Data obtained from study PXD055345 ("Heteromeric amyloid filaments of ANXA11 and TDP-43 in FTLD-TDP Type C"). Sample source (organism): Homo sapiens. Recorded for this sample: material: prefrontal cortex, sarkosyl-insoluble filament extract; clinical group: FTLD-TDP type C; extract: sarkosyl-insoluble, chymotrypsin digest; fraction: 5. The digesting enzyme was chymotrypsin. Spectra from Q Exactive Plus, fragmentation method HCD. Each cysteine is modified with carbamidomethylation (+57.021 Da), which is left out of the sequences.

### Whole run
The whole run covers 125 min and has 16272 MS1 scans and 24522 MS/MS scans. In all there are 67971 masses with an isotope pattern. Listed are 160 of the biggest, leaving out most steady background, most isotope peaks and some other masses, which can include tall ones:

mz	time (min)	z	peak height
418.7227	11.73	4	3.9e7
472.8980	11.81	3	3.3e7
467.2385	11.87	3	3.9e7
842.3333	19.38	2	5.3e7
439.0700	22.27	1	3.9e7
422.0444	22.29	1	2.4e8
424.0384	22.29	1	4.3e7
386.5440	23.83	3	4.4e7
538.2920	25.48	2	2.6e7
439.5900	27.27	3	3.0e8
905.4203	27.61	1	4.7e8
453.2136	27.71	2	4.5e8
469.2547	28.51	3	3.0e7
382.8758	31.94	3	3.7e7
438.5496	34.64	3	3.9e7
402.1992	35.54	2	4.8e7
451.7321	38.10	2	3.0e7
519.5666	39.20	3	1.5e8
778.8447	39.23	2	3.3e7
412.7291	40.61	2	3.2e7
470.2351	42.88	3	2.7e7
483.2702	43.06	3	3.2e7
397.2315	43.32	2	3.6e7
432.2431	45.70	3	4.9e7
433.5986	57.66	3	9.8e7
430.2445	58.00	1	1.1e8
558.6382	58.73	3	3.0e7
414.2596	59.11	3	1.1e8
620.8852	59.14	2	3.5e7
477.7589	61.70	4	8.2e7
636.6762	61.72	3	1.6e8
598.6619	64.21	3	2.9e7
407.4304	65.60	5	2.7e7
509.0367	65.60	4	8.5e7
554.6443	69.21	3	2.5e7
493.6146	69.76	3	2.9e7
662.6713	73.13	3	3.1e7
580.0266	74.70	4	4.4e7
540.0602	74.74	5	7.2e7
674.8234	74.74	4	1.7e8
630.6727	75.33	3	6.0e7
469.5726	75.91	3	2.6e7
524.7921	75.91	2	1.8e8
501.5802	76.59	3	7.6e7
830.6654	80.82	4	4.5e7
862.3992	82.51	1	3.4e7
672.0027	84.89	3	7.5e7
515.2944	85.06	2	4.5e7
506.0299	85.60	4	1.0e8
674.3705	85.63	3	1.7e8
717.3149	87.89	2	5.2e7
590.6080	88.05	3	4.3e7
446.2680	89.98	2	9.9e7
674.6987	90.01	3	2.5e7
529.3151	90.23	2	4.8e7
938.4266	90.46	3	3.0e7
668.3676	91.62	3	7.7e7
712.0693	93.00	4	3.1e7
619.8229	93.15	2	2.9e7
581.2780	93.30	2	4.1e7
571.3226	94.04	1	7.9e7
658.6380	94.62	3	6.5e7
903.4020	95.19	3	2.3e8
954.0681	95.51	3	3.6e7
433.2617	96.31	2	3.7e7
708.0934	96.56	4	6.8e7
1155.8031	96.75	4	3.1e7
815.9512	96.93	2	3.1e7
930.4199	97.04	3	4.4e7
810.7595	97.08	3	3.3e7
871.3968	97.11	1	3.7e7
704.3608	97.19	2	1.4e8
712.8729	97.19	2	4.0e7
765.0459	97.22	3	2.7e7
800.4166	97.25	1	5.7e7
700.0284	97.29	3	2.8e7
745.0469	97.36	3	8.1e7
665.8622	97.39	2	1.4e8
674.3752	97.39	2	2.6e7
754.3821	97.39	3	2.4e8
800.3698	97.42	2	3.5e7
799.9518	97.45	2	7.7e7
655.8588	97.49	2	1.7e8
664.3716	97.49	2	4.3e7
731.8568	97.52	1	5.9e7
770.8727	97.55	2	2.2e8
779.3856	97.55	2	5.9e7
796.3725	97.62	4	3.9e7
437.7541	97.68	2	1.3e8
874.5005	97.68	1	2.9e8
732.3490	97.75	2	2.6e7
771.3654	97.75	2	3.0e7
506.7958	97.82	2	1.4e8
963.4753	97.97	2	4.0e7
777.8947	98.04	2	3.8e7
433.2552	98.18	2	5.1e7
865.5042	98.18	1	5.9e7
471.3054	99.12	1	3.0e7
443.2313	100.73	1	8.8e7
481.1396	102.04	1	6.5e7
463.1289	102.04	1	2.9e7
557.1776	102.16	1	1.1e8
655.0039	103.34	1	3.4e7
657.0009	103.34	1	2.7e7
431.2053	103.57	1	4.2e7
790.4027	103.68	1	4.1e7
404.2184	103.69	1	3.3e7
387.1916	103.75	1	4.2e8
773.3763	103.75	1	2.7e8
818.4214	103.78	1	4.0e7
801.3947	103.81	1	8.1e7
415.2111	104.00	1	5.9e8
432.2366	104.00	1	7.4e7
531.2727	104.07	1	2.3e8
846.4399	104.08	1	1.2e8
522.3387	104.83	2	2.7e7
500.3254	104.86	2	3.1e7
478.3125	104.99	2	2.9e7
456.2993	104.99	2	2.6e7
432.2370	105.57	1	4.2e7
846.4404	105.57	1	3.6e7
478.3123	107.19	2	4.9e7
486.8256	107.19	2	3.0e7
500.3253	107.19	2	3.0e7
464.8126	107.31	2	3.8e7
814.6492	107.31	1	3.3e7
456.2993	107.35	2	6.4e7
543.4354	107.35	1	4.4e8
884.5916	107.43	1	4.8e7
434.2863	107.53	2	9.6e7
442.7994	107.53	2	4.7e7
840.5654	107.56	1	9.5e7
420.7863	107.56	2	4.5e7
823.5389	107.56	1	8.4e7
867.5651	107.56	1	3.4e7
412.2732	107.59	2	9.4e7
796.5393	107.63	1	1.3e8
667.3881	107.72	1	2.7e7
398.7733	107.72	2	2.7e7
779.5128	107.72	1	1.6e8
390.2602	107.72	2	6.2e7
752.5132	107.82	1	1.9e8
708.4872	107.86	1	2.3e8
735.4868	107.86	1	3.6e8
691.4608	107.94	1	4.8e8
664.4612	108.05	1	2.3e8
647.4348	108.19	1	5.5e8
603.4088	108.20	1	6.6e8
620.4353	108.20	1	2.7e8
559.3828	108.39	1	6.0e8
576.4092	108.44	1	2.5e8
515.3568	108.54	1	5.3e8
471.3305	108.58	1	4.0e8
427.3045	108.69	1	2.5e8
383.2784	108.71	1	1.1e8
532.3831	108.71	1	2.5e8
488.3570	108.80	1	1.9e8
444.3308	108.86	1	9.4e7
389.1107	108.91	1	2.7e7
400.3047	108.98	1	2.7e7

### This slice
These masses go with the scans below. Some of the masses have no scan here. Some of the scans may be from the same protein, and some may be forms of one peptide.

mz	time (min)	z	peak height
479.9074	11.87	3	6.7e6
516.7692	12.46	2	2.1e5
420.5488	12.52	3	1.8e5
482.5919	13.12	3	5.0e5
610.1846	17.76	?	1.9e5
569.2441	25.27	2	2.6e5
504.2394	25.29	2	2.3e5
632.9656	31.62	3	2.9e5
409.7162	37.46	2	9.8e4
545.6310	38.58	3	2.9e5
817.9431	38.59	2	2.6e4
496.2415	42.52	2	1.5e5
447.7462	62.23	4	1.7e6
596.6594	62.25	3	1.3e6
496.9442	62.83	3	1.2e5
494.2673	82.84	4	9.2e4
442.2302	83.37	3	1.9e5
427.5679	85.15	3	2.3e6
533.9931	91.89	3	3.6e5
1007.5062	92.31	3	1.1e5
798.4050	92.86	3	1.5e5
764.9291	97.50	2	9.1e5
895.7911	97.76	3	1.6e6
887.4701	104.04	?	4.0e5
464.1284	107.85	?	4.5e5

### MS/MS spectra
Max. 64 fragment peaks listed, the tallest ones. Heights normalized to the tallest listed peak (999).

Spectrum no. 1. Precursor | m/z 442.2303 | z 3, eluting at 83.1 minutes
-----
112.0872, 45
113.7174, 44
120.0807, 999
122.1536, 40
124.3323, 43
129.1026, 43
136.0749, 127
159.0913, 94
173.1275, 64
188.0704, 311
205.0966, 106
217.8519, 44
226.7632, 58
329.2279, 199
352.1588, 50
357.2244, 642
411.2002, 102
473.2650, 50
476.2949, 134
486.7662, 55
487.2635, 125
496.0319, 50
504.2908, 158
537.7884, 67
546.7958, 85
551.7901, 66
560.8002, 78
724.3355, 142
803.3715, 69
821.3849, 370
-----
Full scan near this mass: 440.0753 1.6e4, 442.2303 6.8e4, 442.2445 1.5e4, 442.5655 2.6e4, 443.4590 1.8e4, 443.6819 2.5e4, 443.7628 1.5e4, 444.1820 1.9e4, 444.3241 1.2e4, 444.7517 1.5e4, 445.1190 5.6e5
Peak annotations: 205.0966: y1 +W | 352.1588: y2 +F | 724.3355: y5 +SRE | 821.3849: y6 +P | 411.2002: y6 2+ | 357.2244: b3 +RTV | 504.2908: b4 +F | 487.2635: b8 2+ | 560.8002: b9 2+ +F | 803.3715: y6-H2O | 551.7901: b9-H2O 2+ | 329.2279: a3 | 476.2949: a4 | 112.0872: imm R-NH3 | 120.0807: imm F | 159.0913: imm W
Sequence: RTVFPSREFW, near certain, 99%
Protein: Large ribosomal subunit protein uL18m (MRPL18, Q9H0U6)

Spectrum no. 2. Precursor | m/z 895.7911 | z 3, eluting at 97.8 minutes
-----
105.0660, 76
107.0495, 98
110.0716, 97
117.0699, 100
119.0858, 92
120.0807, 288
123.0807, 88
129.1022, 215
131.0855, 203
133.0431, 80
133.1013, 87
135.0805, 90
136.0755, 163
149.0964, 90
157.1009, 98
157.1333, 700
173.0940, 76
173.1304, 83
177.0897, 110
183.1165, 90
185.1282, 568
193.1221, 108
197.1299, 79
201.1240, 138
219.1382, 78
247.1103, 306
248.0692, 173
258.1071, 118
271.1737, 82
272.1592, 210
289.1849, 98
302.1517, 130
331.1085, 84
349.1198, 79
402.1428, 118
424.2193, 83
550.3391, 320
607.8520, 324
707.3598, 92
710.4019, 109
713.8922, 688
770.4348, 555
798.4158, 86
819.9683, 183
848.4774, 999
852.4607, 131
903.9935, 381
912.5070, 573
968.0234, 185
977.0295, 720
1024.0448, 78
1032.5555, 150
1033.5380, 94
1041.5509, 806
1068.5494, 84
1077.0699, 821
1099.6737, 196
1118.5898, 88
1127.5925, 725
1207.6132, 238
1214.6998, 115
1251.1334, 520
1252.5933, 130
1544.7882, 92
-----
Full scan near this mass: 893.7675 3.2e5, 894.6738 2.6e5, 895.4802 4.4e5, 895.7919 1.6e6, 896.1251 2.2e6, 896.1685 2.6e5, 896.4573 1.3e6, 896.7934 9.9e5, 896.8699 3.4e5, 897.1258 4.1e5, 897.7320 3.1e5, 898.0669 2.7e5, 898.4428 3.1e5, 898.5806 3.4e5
Peak annotations: 1099.6737: y9 | 550.3391: y9 2+ | 1214.6998: y10 +D | 607.8520: y10 2+ | 713.8922: y12 2+ +PD | 770.4348: y13 2+ +L | 819.9683: y14 2+ +V | 848.4774: y15 2+ +G | 912.5070: y16 2+ +Q | 977.0295: y17 2+ +E | 1041.5509: y18 2+ +E | 1077.0699: y19 2+ +A | 1127.5925: y20 2+ +T | 1207.6132: y21 2+ +C | 1251.1334: y22 2+ +S | 185.1282: b2 +AL | 272.1592: b3 +S | 903.9935: y16-NH3 2+ | 968.0234: y17-H2O 2+ | 1068.5494: y19-NH3 2+ | 1118.5898: y20-H2O 2+ | 157.1333: a2 | 201.1240: int. LS | 248.0692: int. SC | 258.1071: int. EQ | 331.1085: int. SCT-H2O | 349.1198: int. SCT | 133.0431: imm C(cam)
Sequence: ALSCTAEEQGVLPDDLSGVIRRLW, near certain, 99%
Protein: Guanine nucleotide-binding protein G(i) subunit alpha-2 (GNAI2, P04899)

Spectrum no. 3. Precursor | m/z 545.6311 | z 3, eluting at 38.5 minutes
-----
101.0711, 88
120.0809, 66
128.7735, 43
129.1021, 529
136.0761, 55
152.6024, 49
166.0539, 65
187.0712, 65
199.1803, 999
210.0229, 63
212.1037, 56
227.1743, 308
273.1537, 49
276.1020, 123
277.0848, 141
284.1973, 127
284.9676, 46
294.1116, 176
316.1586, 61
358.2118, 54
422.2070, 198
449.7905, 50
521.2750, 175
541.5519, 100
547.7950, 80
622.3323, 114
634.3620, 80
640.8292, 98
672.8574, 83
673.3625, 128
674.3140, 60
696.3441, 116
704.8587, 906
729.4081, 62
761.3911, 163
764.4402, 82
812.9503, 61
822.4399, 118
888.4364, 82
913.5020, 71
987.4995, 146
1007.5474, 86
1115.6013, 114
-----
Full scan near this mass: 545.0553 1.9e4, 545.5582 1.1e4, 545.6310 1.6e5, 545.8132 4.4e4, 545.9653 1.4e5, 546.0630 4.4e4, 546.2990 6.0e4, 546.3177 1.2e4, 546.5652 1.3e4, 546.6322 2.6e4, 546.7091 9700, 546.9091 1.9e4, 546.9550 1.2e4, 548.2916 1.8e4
Peak annotations: 166.0539: y1 +M(+15.99) | 294.1116: y2 +Q | 422.2070: y3 +K | 521.2750: y4 +V | 634.3620: y5 +I | 822.4399: y7 +ST | 1007.5474: y9 +GK | 547.7950: y10 2+ +S | 640.8292: y12 2+ +GE | 704.8587: y14 2+ +GA | 761.3911: y15 2+ +L | 227.1743: b2 +LL | 284.1973: b3 +G | 276.1020: y2-H2O | 277.0848: y2-NH3 | 672.8574: y14-CH4SO 2+ | 696.3441: y14-NH3 2+ | 199.1803: a2 | 187.0712: int. GE | 273.1537: int. SGK | 101.0711: imm Q | 673.3625: y14-CH4SO 2+ M+1
Sequence: LLGAGESGKSTIVKQM(+15.99), near certain, 99%
Protein: Guanine nucleotide-binding protein G(i) subunit alpha-2 (GNAI2, P04899) (or a close relative)

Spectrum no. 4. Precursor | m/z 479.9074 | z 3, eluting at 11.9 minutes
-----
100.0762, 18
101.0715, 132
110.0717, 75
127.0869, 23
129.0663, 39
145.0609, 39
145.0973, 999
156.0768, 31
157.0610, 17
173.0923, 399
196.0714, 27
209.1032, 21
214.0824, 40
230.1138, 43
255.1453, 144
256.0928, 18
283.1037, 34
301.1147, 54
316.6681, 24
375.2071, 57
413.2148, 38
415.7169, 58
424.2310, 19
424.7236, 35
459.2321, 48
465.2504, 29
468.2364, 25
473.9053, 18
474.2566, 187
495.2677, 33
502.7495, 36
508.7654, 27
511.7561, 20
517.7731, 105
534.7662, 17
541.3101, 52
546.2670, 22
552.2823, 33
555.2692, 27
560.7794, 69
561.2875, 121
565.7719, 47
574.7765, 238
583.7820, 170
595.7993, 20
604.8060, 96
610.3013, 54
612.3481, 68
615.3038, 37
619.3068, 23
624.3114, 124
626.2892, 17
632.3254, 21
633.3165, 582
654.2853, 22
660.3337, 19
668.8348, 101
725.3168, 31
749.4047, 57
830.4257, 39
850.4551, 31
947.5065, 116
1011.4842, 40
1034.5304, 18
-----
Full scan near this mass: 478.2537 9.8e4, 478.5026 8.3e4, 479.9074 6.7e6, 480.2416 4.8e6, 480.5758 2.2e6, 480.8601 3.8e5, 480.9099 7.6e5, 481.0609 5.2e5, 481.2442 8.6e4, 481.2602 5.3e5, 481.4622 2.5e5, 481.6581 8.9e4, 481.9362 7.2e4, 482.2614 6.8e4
Peak annotations: 255.1453: y2 +HV | 413.2148: y4 +SA | 541.3101: y5 +K | 612.3481: y6 +A | 749.4047: y7 +H | 375.2071: y7 2+ | 850.4551: y8 +T | 947.5065: y9 +P | 474.2566: y9 2+ | 1034.5304: y10 +S | 517.7731: y10 2+ | 561.2875: y11 2+ +S | 604.8060: y12 2+ +S | 633.3165: y13 2+ +G | 668.8348: y14 2+ +A | 173.0923: b2 +TA | 230.1138: b3 +G | 100.0762: y1-H2O | 465.2504: y9-H2O 2+ | 508.7654: y10-H2O 2+ | 552.2823: y11-H2O 2+ | 595.7993: y12-H2O 2+ | 624.3114: y13-H2O 2+ | 583.7820: b13-NH3 2+ | 145.0973: a2 | 473.9053: prec-H2O 3+ | 101.0715: int. AG-CO | 129.0663: int. AG | 145.0609: int. GS | 209.1032: int. HA | 424.2310: int. HAKS | 110.0717: imm H
Sequence: TAGSSSPTHAKSAHV, near certain, 99%
Protein: Claudin-11 (CLDN11, O75508)

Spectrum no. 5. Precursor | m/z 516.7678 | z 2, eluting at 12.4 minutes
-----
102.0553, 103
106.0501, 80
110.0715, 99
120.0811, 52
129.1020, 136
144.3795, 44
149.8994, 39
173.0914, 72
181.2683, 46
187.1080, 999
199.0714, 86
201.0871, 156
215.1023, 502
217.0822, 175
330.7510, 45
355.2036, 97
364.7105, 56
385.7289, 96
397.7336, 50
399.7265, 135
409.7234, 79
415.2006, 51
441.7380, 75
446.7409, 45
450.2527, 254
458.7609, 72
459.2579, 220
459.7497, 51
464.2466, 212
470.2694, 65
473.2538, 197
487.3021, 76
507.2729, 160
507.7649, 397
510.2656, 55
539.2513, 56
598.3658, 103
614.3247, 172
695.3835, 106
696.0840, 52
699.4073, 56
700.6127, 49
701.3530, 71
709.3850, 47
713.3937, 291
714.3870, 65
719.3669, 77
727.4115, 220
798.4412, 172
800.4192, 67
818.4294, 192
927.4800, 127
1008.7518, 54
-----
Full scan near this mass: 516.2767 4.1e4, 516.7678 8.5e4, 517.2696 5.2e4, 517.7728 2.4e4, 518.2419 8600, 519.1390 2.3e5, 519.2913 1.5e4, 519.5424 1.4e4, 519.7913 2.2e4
Peak annotations: 106.0501: y1 +S | 719.3669: y6 | 818.4294: y7 +V | 409.7234: y7 2+ | 459.2579: y8 2+ +V | 215.1023: b2 +DV | 470.2694: b4 +VR | 598.3658: b5 +K | 727.4115: b6 +E | 798.4412: b7 +A | 399.7265: b7 2+ | 927.4800: b8 +E | 464.2466: b8 2+ | 217.0822: y2-H2O | 701.3530: y6-H2O | 800.4192: y7-H2O | 450.2527: y8-H2O 2+ | 709.3850: b6-H2O | 355.2036: b6-H2O 2+ | 187.1080: a2 | 507.7649: prec-H2O 2+ | 173.0914: int. EA-CO | 201.0871: int. EA | 102.0553: imm E
Sequence: DVVRKEAES, near certain, 99%
Protein: Tubulin beta-4A chain (TUBB4A, P04350) (or a close relative)

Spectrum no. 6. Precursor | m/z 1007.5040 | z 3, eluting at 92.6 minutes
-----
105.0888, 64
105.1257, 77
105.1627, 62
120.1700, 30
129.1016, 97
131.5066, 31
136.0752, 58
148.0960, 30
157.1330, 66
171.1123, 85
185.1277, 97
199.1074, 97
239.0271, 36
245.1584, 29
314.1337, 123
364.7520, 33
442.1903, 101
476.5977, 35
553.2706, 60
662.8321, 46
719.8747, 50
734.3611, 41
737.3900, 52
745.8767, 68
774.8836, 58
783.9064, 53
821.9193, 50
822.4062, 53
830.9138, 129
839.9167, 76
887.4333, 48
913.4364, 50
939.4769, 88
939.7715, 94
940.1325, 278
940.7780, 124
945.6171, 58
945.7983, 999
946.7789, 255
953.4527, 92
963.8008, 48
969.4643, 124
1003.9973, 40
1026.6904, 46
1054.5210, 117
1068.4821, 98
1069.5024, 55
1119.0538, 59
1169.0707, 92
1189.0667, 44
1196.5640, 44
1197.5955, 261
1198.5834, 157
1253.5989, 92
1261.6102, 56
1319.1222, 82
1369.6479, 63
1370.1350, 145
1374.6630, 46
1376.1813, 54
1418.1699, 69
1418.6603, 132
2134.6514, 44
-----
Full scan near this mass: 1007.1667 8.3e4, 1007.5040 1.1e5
Peak annotations: 553.2706: y4 | 737.3900: y6 +AI | 953.4527: y8 +SE | 1068.4821: y9 +D | 1196.5640: y10 +K | 939.4769: y16 2+ | 1003.9973: y17 2+ +E | 1054.5210: y18 2+ +T | 1169.0707: y20 2+ +TQ | 1197.5955: y21 2+ +G | 1261.6102: y22 2+ +Q | 1319.1222: y23 2+ +D | 1369.6479: y24 2+ +T | 913.4364: y24 3+ | 1418.1699: y25 2+ +P | 969.4643: y26 3+ +A | 185.1277: b2 +IA | 774.8836: y13-NH3 2+ | 1189.0667: y21-NH3 2+ | 157.1330: a2 | 442.1903: int. PTDQ | 136.0752: imm Y | 1418.6603: y25 2+ M+1
Sequence: IAPTDQGTQTEALQQLQKDSEAIRSQY at M+1, near certain, 99%
Protein: 55 kDa erythrocyte membrane protein (MPP1, Q00013)

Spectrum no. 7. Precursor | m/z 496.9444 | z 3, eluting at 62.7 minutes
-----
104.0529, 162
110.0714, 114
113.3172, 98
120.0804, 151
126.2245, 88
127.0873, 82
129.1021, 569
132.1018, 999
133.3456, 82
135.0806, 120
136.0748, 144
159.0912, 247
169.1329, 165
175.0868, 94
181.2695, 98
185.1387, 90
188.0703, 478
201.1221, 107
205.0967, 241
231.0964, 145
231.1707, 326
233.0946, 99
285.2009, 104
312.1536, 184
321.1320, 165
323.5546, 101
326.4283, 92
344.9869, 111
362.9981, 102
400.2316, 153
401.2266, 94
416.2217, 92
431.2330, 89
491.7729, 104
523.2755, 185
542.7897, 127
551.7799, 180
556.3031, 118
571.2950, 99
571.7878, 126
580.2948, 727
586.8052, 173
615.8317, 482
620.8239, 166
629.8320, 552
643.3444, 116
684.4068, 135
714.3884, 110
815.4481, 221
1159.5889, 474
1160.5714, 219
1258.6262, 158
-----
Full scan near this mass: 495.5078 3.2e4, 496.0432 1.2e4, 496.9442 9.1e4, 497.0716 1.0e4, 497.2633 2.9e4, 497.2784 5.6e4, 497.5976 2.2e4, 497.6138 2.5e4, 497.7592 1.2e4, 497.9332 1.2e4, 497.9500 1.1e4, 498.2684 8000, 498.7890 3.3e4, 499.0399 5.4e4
Peak annotations: 132.1018: y1 +L | 231.1707: y2 +V | 285.2009: b2 +KR | 684.4068: b6 | 815.4481: b7 +M | 523.2755: b9 2+ +TE | 551.7799: b10 2+ +G | 1159.5889: b11 +G | 580.2948: b11 2+ | 629.8320: b12 2+ +V | 542.7897: b10-H2O 2+ | 571.2950: b11-H2O 2+ | 571.7878: b11-NH3 2+ | 620.8239: b12-H2O 2+ | 231.0964: int. TE | 233.0946: int. MT | 104.0529: imm M
Sequence: KRLQSAMTEGGVVL, near certain, 99%
Protein: Large ribosomal subunit protein uL18m (MRPL18, Q9H0U6)

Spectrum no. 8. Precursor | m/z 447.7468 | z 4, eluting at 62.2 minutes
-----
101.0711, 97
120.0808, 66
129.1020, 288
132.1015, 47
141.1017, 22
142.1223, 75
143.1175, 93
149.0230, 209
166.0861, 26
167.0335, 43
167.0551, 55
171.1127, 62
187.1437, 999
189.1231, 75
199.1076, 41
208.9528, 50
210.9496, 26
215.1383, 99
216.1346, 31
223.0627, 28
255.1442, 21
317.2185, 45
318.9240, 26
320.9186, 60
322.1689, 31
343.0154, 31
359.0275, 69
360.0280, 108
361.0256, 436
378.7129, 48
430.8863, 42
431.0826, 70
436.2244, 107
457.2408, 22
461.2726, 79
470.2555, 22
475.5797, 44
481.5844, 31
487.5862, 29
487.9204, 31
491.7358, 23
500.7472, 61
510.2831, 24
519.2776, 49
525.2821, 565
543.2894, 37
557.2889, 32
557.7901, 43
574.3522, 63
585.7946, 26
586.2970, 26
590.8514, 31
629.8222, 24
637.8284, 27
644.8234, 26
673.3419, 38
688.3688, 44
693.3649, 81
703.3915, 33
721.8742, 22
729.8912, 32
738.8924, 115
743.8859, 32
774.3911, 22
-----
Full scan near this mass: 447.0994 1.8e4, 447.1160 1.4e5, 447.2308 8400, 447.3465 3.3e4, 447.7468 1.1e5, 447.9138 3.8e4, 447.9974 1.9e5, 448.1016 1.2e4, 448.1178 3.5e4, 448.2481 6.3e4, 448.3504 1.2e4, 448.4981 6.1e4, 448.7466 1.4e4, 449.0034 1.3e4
Peak annotations: 132.1015: y1 +L | 189.1231: y2 +G | 317.2185: y3 +K | 461.2726: y5 +GS | 574.3522: y6 +L | 703.3915: y7 +E | 688.3688: y12 2+ | 738.8924: y13 2+ +T | 525.2821: y14 3+ +P | 215.1383: b2 +TI | 543.2894: b9 2+ | 171.1127: y2-H2O | 729.8912: y13-H2O 2+ | 187.1437: a2 | 199.1076: int. PT | 216.1346: int. SK
Sequence: TIPTCRKLDELGSKGL, near certain, 99%
Protein: Claudin-11 (CLDN11, O75508)

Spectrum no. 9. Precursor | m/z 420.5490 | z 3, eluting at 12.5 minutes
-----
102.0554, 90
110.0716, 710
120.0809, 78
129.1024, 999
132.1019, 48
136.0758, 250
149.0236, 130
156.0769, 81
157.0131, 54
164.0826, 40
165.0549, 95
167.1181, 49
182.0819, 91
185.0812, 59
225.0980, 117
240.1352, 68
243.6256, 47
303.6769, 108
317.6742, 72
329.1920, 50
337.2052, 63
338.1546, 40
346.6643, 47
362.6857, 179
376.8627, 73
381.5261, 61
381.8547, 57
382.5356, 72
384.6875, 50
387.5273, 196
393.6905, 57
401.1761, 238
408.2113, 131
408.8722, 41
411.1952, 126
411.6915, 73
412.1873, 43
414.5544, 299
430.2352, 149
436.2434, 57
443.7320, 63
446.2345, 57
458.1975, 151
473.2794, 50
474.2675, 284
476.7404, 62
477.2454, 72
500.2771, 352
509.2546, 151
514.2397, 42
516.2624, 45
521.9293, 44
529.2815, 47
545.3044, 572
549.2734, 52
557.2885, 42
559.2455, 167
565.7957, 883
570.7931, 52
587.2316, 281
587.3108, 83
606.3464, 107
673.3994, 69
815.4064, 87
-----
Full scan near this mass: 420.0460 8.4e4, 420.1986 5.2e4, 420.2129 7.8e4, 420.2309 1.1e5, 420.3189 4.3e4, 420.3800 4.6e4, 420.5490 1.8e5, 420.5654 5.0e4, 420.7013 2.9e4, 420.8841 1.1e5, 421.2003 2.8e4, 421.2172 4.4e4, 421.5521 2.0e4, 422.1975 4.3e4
Peak annotations: 474.2675: y4 | 545.3044: y5 +A | 673.3994: y6 +K | 337.2052: y6 2+ | 430.2352: y8 2+ +GE | 401.1761: b3 +RED | 458.1975: b4 +G | 393.6905: b7 2+ +EKA | 384.6875: b7-H2O 2+ | 102.0554: imm E
Sequence: REDGEKAAREV, near certain, 99%
Protein: Guanine nucleotide-binding protein G(i) subunit alpha-2 (GNAI2, P04899) (or a close relative)

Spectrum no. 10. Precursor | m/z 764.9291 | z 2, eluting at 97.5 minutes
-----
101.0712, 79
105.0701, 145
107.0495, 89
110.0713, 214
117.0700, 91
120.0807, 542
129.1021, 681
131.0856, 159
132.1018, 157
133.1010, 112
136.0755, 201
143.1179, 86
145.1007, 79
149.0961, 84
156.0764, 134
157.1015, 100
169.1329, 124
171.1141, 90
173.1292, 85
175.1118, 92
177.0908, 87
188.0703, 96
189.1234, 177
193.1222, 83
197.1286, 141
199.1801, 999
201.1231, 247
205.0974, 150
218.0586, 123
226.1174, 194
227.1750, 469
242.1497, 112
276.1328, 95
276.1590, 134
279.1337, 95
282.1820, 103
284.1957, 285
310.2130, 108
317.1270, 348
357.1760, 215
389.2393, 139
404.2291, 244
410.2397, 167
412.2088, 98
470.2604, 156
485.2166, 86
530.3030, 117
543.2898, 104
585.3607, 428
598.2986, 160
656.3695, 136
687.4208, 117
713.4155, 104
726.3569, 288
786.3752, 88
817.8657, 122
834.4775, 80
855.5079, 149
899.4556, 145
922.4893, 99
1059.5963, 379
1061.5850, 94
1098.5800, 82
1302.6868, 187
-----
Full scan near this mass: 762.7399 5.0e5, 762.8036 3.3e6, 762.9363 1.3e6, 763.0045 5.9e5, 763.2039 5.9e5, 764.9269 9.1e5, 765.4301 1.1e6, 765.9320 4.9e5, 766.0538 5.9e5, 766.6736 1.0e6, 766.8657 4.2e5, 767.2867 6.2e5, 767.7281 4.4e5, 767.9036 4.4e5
Peak annotations: 205.0974: y1 +W | 276.1328: y2 +A | 404.2291: y3 +K | 687.4208: y6 +GLI | 834.4775: y7 +F | 1059.5963: y9 +PQ | 530.3030: y9 2+ | 1302.6868: y12 +GAD | 227.1750: b2 +IL | 284.1957: b3 +G | 470.2604: b5 +AD | 899.4556: b9 | 199.1801: a2 | 242.1497: int. LGA | 357.1760: int. LGAD | 543.2898: int. PQFGL | 101.0712: imm Q | 120.0807: imm F
Sequence: ILGADPQFGLIKAW, near certain, 99%
Protein: Serine/threonine-protein phosphatase CPPED1 (CPPED1, Q9BRF8)

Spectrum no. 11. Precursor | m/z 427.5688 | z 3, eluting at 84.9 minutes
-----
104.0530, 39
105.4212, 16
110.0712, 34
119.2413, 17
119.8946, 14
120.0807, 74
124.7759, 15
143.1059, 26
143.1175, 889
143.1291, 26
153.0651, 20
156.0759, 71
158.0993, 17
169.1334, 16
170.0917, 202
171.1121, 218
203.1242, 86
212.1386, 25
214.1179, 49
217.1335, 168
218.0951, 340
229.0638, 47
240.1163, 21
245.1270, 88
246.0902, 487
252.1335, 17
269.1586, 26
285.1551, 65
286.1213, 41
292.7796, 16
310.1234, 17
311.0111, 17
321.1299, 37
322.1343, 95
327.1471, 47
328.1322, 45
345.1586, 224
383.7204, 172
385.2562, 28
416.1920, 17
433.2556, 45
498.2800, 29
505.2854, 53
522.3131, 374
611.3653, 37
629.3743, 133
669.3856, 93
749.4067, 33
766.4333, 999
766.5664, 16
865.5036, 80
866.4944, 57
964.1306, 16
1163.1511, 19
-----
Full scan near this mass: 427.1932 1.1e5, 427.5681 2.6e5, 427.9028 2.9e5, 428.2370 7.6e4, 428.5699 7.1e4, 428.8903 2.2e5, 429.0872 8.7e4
Peak annotations: 156.0759: y1 +H | 269.1586: y2 +L | 522.3131: y4 +PR | 669.3856: y5 +F | 766.4333: y6 +P | 383.7204: y6 2+ | 865.5036: y7 +V | 433.2556: y7 2+ | 171.1121: b2 +AV | 285.1551: b3 +N | 416.1920: b4 +M | 505.2854: y4-NH3 | 749.4067: y6-NH3 | 143.1175: a2 | 214.1179: int. VN | 217.1335: int. PF-CO | 218.0951: int. NM-CO | 245.1270: int. PF | 246.0902: int. NM | 345.1586: int. VNM | 498.2800: int. PFPR | 611.3653: int. PFPRL | 104.0530: imm M | 110.0712: imm H | 120.0807: imm F
Sequence: AVNMVPFPRLH, near certain, 99%
Protein: Tubulin beta-4A chain (TUBB4A, P04350) (or a close relative)

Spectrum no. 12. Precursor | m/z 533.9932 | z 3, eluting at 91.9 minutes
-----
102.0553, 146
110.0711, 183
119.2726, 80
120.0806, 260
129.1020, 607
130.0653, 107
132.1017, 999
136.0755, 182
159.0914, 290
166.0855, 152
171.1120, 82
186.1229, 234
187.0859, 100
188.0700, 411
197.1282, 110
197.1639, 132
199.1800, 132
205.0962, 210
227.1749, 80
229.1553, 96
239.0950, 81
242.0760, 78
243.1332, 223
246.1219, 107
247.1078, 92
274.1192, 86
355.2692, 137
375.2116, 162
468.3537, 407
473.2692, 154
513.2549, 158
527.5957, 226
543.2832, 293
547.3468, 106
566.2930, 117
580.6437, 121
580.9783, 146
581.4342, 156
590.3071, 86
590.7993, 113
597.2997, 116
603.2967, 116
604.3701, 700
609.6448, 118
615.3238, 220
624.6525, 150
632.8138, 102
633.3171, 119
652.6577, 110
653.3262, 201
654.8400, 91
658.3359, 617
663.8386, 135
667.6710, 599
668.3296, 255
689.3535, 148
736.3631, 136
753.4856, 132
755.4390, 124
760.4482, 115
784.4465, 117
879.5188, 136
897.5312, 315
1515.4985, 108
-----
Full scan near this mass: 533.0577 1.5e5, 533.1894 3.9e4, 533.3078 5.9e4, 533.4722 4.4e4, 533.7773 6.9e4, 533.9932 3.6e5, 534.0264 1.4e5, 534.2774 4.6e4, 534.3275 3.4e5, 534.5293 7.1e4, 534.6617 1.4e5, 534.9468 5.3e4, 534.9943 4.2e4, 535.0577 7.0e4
Peak annotations: 132.1017: y1 +L | 547.3468: y5 | 604.3701: y6 +G | 760.4482: y8 +GV | 355.2692: b3 +KLL | 468.3537: b4 +I | 581.4342: b5 +I | 753.4856: b7 +GD | 897.5312: b9 +SG | 227.1749: y2-H2O | 879.5188: b9-H2O
Sequence: KLLIIGDSGVGKSSLL, near certain, 99%
Protein: Ras-related protein Rab-35 (RAB35, Q15286)

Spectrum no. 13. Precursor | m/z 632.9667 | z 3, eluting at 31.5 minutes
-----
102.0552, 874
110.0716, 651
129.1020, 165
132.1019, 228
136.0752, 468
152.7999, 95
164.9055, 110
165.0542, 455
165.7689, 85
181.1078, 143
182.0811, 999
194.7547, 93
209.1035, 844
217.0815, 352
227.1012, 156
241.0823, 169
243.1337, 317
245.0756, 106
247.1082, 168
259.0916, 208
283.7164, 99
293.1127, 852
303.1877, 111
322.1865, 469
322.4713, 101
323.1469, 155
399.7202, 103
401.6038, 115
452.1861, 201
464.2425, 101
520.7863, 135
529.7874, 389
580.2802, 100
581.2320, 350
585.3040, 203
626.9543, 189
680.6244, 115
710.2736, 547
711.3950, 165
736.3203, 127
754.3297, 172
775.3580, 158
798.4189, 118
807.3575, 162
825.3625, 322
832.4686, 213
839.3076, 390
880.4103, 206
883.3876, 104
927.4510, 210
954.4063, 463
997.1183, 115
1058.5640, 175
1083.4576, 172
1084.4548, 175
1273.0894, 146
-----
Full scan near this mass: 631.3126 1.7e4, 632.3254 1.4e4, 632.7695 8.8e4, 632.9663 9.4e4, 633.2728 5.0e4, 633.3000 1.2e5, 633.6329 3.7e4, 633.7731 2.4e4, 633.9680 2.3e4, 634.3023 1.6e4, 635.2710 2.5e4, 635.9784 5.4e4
Peak annotations: 132.1019: y1 +L | 832.4686: y7 | 1058.5640: y9 +PE | 529.7874: y9 2+ | 880.4103: y15 2+ | 209.1035: b2 +HA | 323.1469: b3 +N | 452.1861: b4 +E | 581.2320: b5 +E | 710.2736: b6 +E | 839.3076: b7 +E | 775.3580: b13 2+ | 883.3876: b15 2+ +SE | 243.1337: y2-H2O | 520.7863: y9-H2O 2+ | 585.3040: y10-H2O 2+ | 181.1078: a2 | 626.9543: prec-H2O 3+ | 711.3950: int. PEKKEV | 102.0552: imm E | 110.0716: imm H
Sequence: HANEEEEPEKKEVSEL, near certain, 99%
Protein: Neuron navigator 1 (NAV1, Q8NEY1)

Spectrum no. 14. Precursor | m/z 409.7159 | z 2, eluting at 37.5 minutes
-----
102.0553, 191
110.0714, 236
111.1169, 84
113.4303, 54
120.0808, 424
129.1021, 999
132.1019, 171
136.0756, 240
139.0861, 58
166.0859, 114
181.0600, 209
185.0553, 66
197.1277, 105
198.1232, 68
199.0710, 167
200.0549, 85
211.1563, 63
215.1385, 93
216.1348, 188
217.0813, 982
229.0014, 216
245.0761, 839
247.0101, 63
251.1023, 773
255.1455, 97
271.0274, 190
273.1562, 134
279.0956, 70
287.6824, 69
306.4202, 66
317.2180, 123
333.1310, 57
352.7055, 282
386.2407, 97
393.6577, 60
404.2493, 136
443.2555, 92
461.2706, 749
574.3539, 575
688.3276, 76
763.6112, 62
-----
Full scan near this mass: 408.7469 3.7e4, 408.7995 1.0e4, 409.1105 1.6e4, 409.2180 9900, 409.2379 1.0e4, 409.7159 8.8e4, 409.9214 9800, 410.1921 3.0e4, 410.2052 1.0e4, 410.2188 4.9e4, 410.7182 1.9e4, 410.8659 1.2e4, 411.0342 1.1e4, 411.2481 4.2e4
Relative to scan 8, this peptide measures about 969.54 Da lighter. The peaks in common include scan 8's y1, y3, y5 and y6.
Peak annotations: 132.1019: y1 +L | 317.2180: y3 +KG | 404.2493: y4 +S | 461.2706: y5 +G | 574.3539: y6 +L | 287.6824: y6 2+ | 245.0761: b2 +DE | 386.2407: y4-H2O | 443.2555: y5-H2O | 217.0813: a2 | 198.1232: int. SK-H2O | 216.1348: int. SK | 255.1455: int. GSK-H2O | 273.1562: int. GSK | 102.0553: imm E
Sequence: DELGSKGL, near certain, 99%
Protein: Claudin-11 (CLDN11, O75508)

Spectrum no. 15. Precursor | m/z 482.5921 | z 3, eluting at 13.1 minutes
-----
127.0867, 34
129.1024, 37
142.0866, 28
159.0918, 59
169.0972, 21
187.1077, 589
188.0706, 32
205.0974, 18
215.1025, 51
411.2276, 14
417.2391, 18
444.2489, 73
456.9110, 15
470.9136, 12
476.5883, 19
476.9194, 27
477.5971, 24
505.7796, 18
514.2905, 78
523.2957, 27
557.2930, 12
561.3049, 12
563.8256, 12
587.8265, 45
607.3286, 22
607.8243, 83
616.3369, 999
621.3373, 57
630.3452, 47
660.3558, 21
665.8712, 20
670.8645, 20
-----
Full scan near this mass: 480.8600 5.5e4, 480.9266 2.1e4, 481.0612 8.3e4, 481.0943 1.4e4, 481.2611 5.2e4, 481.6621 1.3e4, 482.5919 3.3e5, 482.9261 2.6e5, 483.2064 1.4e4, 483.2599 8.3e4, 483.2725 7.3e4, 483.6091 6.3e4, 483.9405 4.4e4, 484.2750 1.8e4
Peak annotations: 205.0974: y1 +W | 417.2391: y6 2+ | 587.8265: y9 2+ +GQR | 616.3369: y10 2+ +G | 411.2276: y10 3+ | 665.8712: y11 2+ +V | 444.2489: y11 3+ | 215.1025: b2 +DV | 557.2930: b10 2+ | 621.3373: b11 2+ +K | 607.3286: y10-H2O 2+ | 607.8243: y10-NH3 2+ | 187.1077: a2 | 476.5883: prec-H2O 3+ | 476.9194: prec-NH3 3+ | 159.0918: imm W
Sequence: DVGGQRSERKKW, near certain, 99%
Protein: Guanine nucleotide-binding protein G(i) subunit alpha-2 (GNAI2, P04899) (or a close relative)

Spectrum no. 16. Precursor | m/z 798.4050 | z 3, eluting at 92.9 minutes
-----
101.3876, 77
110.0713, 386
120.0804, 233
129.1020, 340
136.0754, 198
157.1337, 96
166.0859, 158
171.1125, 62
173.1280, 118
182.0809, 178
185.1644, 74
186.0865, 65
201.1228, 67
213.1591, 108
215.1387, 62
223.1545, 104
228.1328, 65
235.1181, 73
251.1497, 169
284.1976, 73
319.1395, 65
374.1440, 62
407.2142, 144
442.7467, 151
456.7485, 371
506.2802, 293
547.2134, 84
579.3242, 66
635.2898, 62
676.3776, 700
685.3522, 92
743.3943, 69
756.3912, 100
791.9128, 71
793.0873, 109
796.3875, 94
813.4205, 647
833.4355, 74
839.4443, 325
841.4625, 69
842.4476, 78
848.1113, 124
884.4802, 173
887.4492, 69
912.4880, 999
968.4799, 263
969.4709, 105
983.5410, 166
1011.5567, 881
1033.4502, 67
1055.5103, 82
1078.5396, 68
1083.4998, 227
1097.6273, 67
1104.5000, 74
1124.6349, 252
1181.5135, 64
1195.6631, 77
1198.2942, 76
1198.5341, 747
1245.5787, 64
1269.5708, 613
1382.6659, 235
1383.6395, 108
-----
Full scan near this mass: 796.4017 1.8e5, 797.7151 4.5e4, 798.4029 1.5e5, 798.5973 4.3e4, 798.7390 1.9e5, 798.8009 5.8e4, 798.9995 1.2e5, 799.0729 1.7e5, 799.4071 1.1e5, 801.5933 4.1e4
Peak annotations: 166.0859: y1 +F | 579.3242: y5 | 676.3776: y6 +P | 839.4443: y7 +Y | 968.4799: y8 +E | 1083.4998: y9 +N(+0.98) | 1198.5341: y10 +D | 1269.5708: y11 +A | 635.2898: y11 2+ | 1382.6659: y12 +I | 685.3522: b6 | 756.3912: b7 +A | 813.4205: b8 +G | 407.2142: b8 2+ | 912.4880: b9 +V | 456.7485: b9 2+ | 1011.5567: b10 +V | 506.2802: b10 2+ | 1124.6349: b11 +I | 1195.6631: b12 +A | 1181.5135: y10-NH3 | 120.0804: b2-NH3 2+ | 796.3875: b8-NH3 | 171.1125: int. VA | 173.1280: int. SL-CO | 185.1644: int. VI-CO | 201.1228: int. SL | 213.1591: int. VI | 228.1328: int. AGV | 284.1976: int. VIA | 136.0754: imm Y
Sequence: VRNDSLAGVVIADN(+0.98)EYPSRVAF, near certain, 98%
Protein: Synaptobrevin homolog YKT6 (YKT6, O15498)

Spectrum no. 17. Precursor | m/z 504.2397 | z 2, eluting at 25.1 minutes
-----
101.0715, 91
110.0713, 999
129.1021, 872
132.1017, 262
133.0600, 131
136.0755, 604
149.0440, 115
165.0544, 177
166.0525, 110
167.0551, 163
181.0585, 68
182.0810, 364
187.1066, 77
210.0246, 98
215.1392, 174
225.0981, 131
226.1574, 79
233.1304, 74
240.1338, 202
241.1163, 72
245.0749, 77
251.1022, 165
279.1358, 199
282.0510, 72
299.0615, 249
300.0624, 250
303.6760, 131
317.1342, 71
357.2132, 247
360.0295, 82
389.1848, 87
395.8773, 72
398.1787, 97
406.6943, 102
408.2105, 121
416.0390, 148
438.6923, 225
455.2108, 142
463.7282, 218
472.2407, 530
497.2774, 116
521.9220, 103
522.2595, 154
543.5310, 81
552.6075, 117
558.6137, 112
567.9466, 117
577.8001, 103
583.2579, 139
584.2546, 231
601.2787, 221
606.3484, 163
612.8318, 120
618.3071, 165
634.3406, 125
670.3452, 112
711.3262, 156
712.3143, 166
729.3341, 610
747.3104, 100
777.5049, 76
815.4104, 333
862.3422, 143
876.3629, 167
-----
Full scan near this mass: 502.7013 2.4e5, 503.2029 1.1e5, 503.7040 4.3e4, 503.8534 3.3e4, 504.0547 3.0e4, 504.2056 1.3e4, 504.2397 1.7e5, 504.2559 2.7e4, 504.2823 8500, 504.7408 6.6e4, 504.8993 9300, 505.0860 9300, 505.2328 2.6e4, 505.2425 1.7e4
Peak annotations: 132.1017: y1 +L | 279.1358: y2 +M(+15.99) | 357.2132: b3 +KEV | 472.2407: b4 +D | 601.2787: b5 +E | 729.3341: b6 +Q | 876.3629: b7 +M(+15.99) | 438.6923: b7 2+ | 215.1392: y2-CH4SO | 389.1848: y3-H2O | 862.3422: y7-NH3 | 240.1338: b2-H2O | 241.1163: b2-NH3 | 455.2108: b4-NH3 | 584.2546: b5-NH3 | 711.3262: b6-H2O | 712.3143: b6-NH3 | 101.0715: imm Q
Sequence: KEVDEQM(+15.99)L, near certain, 99%
Protein: Tubulin beta-4A chain (TUBB4A, P04350) (or a close relative)

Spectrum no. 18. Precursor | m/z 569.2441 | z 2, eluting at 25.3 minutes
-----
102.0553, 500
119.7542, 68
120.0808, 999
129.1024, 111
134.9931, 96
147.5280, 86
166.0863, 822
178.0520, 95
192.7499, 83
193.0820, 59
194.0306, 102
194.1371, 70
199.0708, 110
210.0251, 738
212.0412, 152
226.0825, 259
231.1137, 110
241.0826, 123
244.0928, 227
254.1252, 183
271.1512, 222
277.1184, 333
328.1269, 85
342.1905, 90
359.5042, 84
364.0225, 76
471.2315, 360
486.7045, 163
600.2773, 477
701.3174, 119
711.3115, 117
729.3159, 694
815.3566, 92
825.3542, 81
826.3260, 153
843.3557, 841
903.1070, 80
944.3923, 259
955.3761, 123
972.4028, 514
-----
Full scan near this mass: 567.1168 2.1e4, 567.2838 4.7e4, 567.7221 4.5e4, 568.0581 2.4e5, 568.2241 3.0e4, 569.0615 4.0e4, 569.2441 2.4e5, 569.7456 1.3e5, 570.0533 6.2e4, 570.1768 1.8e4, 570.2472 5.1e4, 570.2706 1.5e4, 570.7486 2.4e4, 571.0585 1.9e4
Peak annotations: 166.0863: y1 +F | 271.1512: b2 +NR | 342.1905: b3 +A | 471.2315: b4 +E | 600.2773: b5 +E | 729.3159: b6 +E | 843.3557: b7 +N | 972.4028: b8 +E | 486.7045: b8 2+ | 277.1184: y2-H2O | 254.1252: b2-NH3 | 711.3115: b6-H2O | 825.3542: b7-H2O | 826.3260: b7-NH3 | 955.3761: b8-NH3 | 701.3174: a6 | 226.0825: int. EN-H2O | 244.0928: int. EN | 102.0553: imm E | 120.0808: imm F
Sequence: NRAEEENEF, near certain, 99%
Protein: Spartin (SPART, Q8N0X7)

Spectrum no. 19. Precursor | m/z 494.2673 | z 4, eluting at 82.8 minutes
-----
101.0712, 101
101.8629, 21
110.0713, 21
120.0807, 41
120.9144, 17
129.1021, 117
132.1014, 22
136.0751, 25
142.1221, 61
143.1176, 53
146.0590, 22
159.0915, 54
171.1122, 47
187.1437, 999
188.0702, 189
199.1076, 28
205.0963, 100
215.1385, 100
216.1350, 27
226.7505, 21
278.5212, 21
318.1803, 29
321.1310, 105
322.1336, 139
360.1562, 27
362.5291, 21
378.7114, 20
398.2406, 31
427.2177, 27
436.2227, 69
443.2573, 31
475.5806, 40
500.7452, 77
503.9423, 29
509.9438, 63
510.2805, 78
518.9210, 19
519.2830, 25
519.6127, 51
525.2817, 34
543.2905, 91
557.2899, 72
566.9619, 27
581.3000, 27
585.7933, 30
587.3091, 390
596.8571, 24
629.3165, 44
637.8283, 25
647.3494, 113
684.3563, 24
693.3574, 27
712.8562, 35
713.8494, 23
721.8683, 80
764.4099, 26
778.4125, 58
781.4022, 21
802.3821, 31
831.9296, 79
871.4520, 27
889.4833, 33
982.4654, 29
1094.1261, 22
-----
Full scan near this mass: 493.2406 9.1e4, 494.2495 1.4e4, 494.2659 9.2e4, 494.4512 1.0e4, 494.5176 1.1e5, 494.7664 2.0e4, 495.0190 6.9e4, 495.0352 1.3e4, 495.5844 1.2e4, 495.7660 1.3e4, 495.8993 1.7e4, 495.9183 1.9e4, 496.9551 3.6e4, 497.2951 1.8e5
Against scan 8, the neutral mass is about 186.08 Da heavier. Shared peaks include scan 8's b2 and b9 2+. Shifted by that mass, divided by the ion's charge: scan 8's y1 to 318.1803 (y2 here), y5 to 647.3494 (y6 here), y7 to 889.4833 (y8 here), y12 2+ to 781.4022 (y13 2+ here), y13 2+ to 831.9296 (y14 2+ here).
Peak annotations: 205.0963: y1 +W | 318.1803: y2 +L | 647.3494: y6 | 889.4833: y8 +EL | 781.4022: y13 2+ | 831.9296: y14 2+ +T | 587.3091: y15 3+ +P | 215.1385: b2 +TI | 543.2905: b9 2+ | 362.5291: b9 3+ | 684.3563: b12-NH3 2+ | 187.1437: a2 | 143.1176: int. LG-CO | 171.1122: int. LG | 199.1076: int. PT | 216.1350: int. SK | 159.0915: imm W
Sequence: TIPTCRKLDELGSKGLW, very likely, 90%
Protein: Claudin-11 (CLDN11, O75508)

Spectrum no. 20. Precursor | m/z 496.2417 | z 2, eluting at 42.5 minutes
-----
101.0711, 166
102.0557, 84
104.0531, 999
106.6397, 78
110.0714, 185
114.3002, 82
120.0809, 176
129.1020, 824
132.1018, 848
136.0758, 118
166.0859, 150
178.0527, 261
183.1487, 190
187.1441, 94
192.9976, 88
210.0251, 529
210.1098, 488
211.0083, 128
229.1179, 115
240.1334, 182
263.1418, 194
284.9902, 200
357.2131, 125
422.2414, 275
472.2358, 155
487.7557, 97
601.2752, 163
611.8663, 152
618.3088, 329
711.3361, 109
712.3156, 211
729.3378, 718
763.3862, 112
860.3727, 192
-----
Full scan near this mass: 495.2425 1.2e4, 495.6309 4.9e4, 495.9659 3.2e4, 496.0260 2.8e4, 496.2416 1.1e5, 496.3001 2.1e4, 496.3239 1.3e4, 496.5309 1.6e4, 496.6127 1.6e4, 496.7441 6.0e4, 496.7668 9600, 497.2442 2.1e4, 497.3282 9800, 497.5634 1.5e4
Compared with scan 17, this peptide measures about 16.00 Da lighter. Recurring here: that scan's b3, b4, b5, b6 and y1. Shifted by that mass: scan 17's b7 to 860.3727, y2 to 263.1418.
Peak annotations: 132.1018: y1 +L | 263.1418: y2 +M | 357.2131: b3 +KEV | 472.2358: b4 +D | 601.2752: b5 +E | 729.3378: b6 +Q | 860.3727: b7 +M | 240.1334: b2-H2O | 711.3361: b6-H2O | 712.3156: b6-NH3 | 229.1179: int. EV | 101.0711: imm Q | 102.0557: imm E | 104.0531: imm M
Sequence: KEVDEQML, near certain, 99%
Protein: Tubulin beta-4A chain (TUBB4A, P04350) (or a close relative)

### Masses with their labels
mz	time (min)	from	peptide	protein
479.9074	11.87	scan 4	TAGSSSPTHAKSAHV	CLDN11
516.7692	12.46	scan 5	DVVRKEAES	TUBB4A (or a close relative)
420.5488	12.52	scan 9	REDGEKAAREV	GNAI2 (or a close relative)
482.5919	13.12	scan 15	DVGGQRSERKKW	GNAI2 (or a close relative)
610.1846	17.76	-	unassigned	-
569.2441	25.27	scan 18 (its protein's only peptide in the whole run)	NRAEEENEF	SPART (rests on one peptide)
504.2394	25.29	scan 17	KEVDEQM(+15.99)L	TUBB4A (or a close relative)
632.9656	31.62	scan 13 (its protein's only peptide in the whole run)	HANEEEEPEKKEVSEL	NAV1 (rests on one peptide)
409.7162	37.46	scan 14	DELGSKGL	CLDN11
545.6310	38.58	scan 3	LLGAGESGKSTIVKQM(+15.99)	GNAI2 (or a close relative)
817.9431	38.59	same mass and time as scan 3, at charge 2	LLGAGESGKSTIVKQM(+15.99)	GNAI2 (or a close relative)
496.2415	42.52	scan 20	KEVDEQML	TUBB4A (or a close relative)
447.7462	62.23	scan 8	TIPTCRKLDELGSKGL	CLDN11
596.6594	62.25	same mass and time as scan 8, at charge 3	TIPTCRKLDELGSKGL	CLDN11
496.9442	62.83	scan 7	KRLQSAMTEGGVVL	MRPL18
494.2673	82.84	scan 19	TIPTCRKLDELGSKGLW	CLDN11
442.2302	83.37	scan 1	RTVFPSREFW	MRPL18
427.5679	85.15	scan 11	AVNMVPFPRLH	TUBB4A (or a close relative)
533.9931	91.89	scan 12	KLLIIGDSGVGKSSLL	RAB35
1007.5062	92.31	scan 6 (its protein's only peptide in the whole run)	IAPTDQGTQTEALQQLQKDSEAIRSQY at M+1	MPP1 (rests on one peptide)
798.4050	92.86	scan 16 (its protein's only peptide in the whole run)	VRNDSLAGVVIADN(+0.98)EYPSRVAF	YKT6 (rests on one peptide)
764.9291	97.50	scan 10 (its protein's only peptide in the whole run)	ILGADPQFGLIKAW	CPPED1 (rests on one peptide)
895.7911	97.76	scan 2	ALSCTAEEQGVLPDDLSGVIRRLW	GNAI2
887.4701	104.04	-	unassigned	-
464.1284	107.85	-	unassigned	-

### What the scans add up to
- Scans 1 and 7: 2 peptides of Large ribosomal subunit protein uL18m (MRPL18, Q9H0U6). These scans cover residues 69-78 and 159-172 of its 180 residues.
- Scans 2, 3, 9 and 15: 4 peptides of Guanine nucleotide-binding protein G(i) subunit alpha-2 (GNAI2, P04899). These scans cover residues 24-34, 38-53, 109-132 and 201-212 of its 355 residues. 3 of the peptides could also come from a close relative.
- Scans 4, 8, 14 and 19: 4 peptides of Claudin-11 (CLDN11, O75508). These scans cover residues 37-53 and 193-207 of its 207 residues.
- Scans 5, 11, 17 and 20: 3 peptides of Tubulin beta-4A chain (TUBB4A, P04350). These scans cover residues 118-126, 254-264 and 324-331 of its 444 residues. Each could also come from a close relative.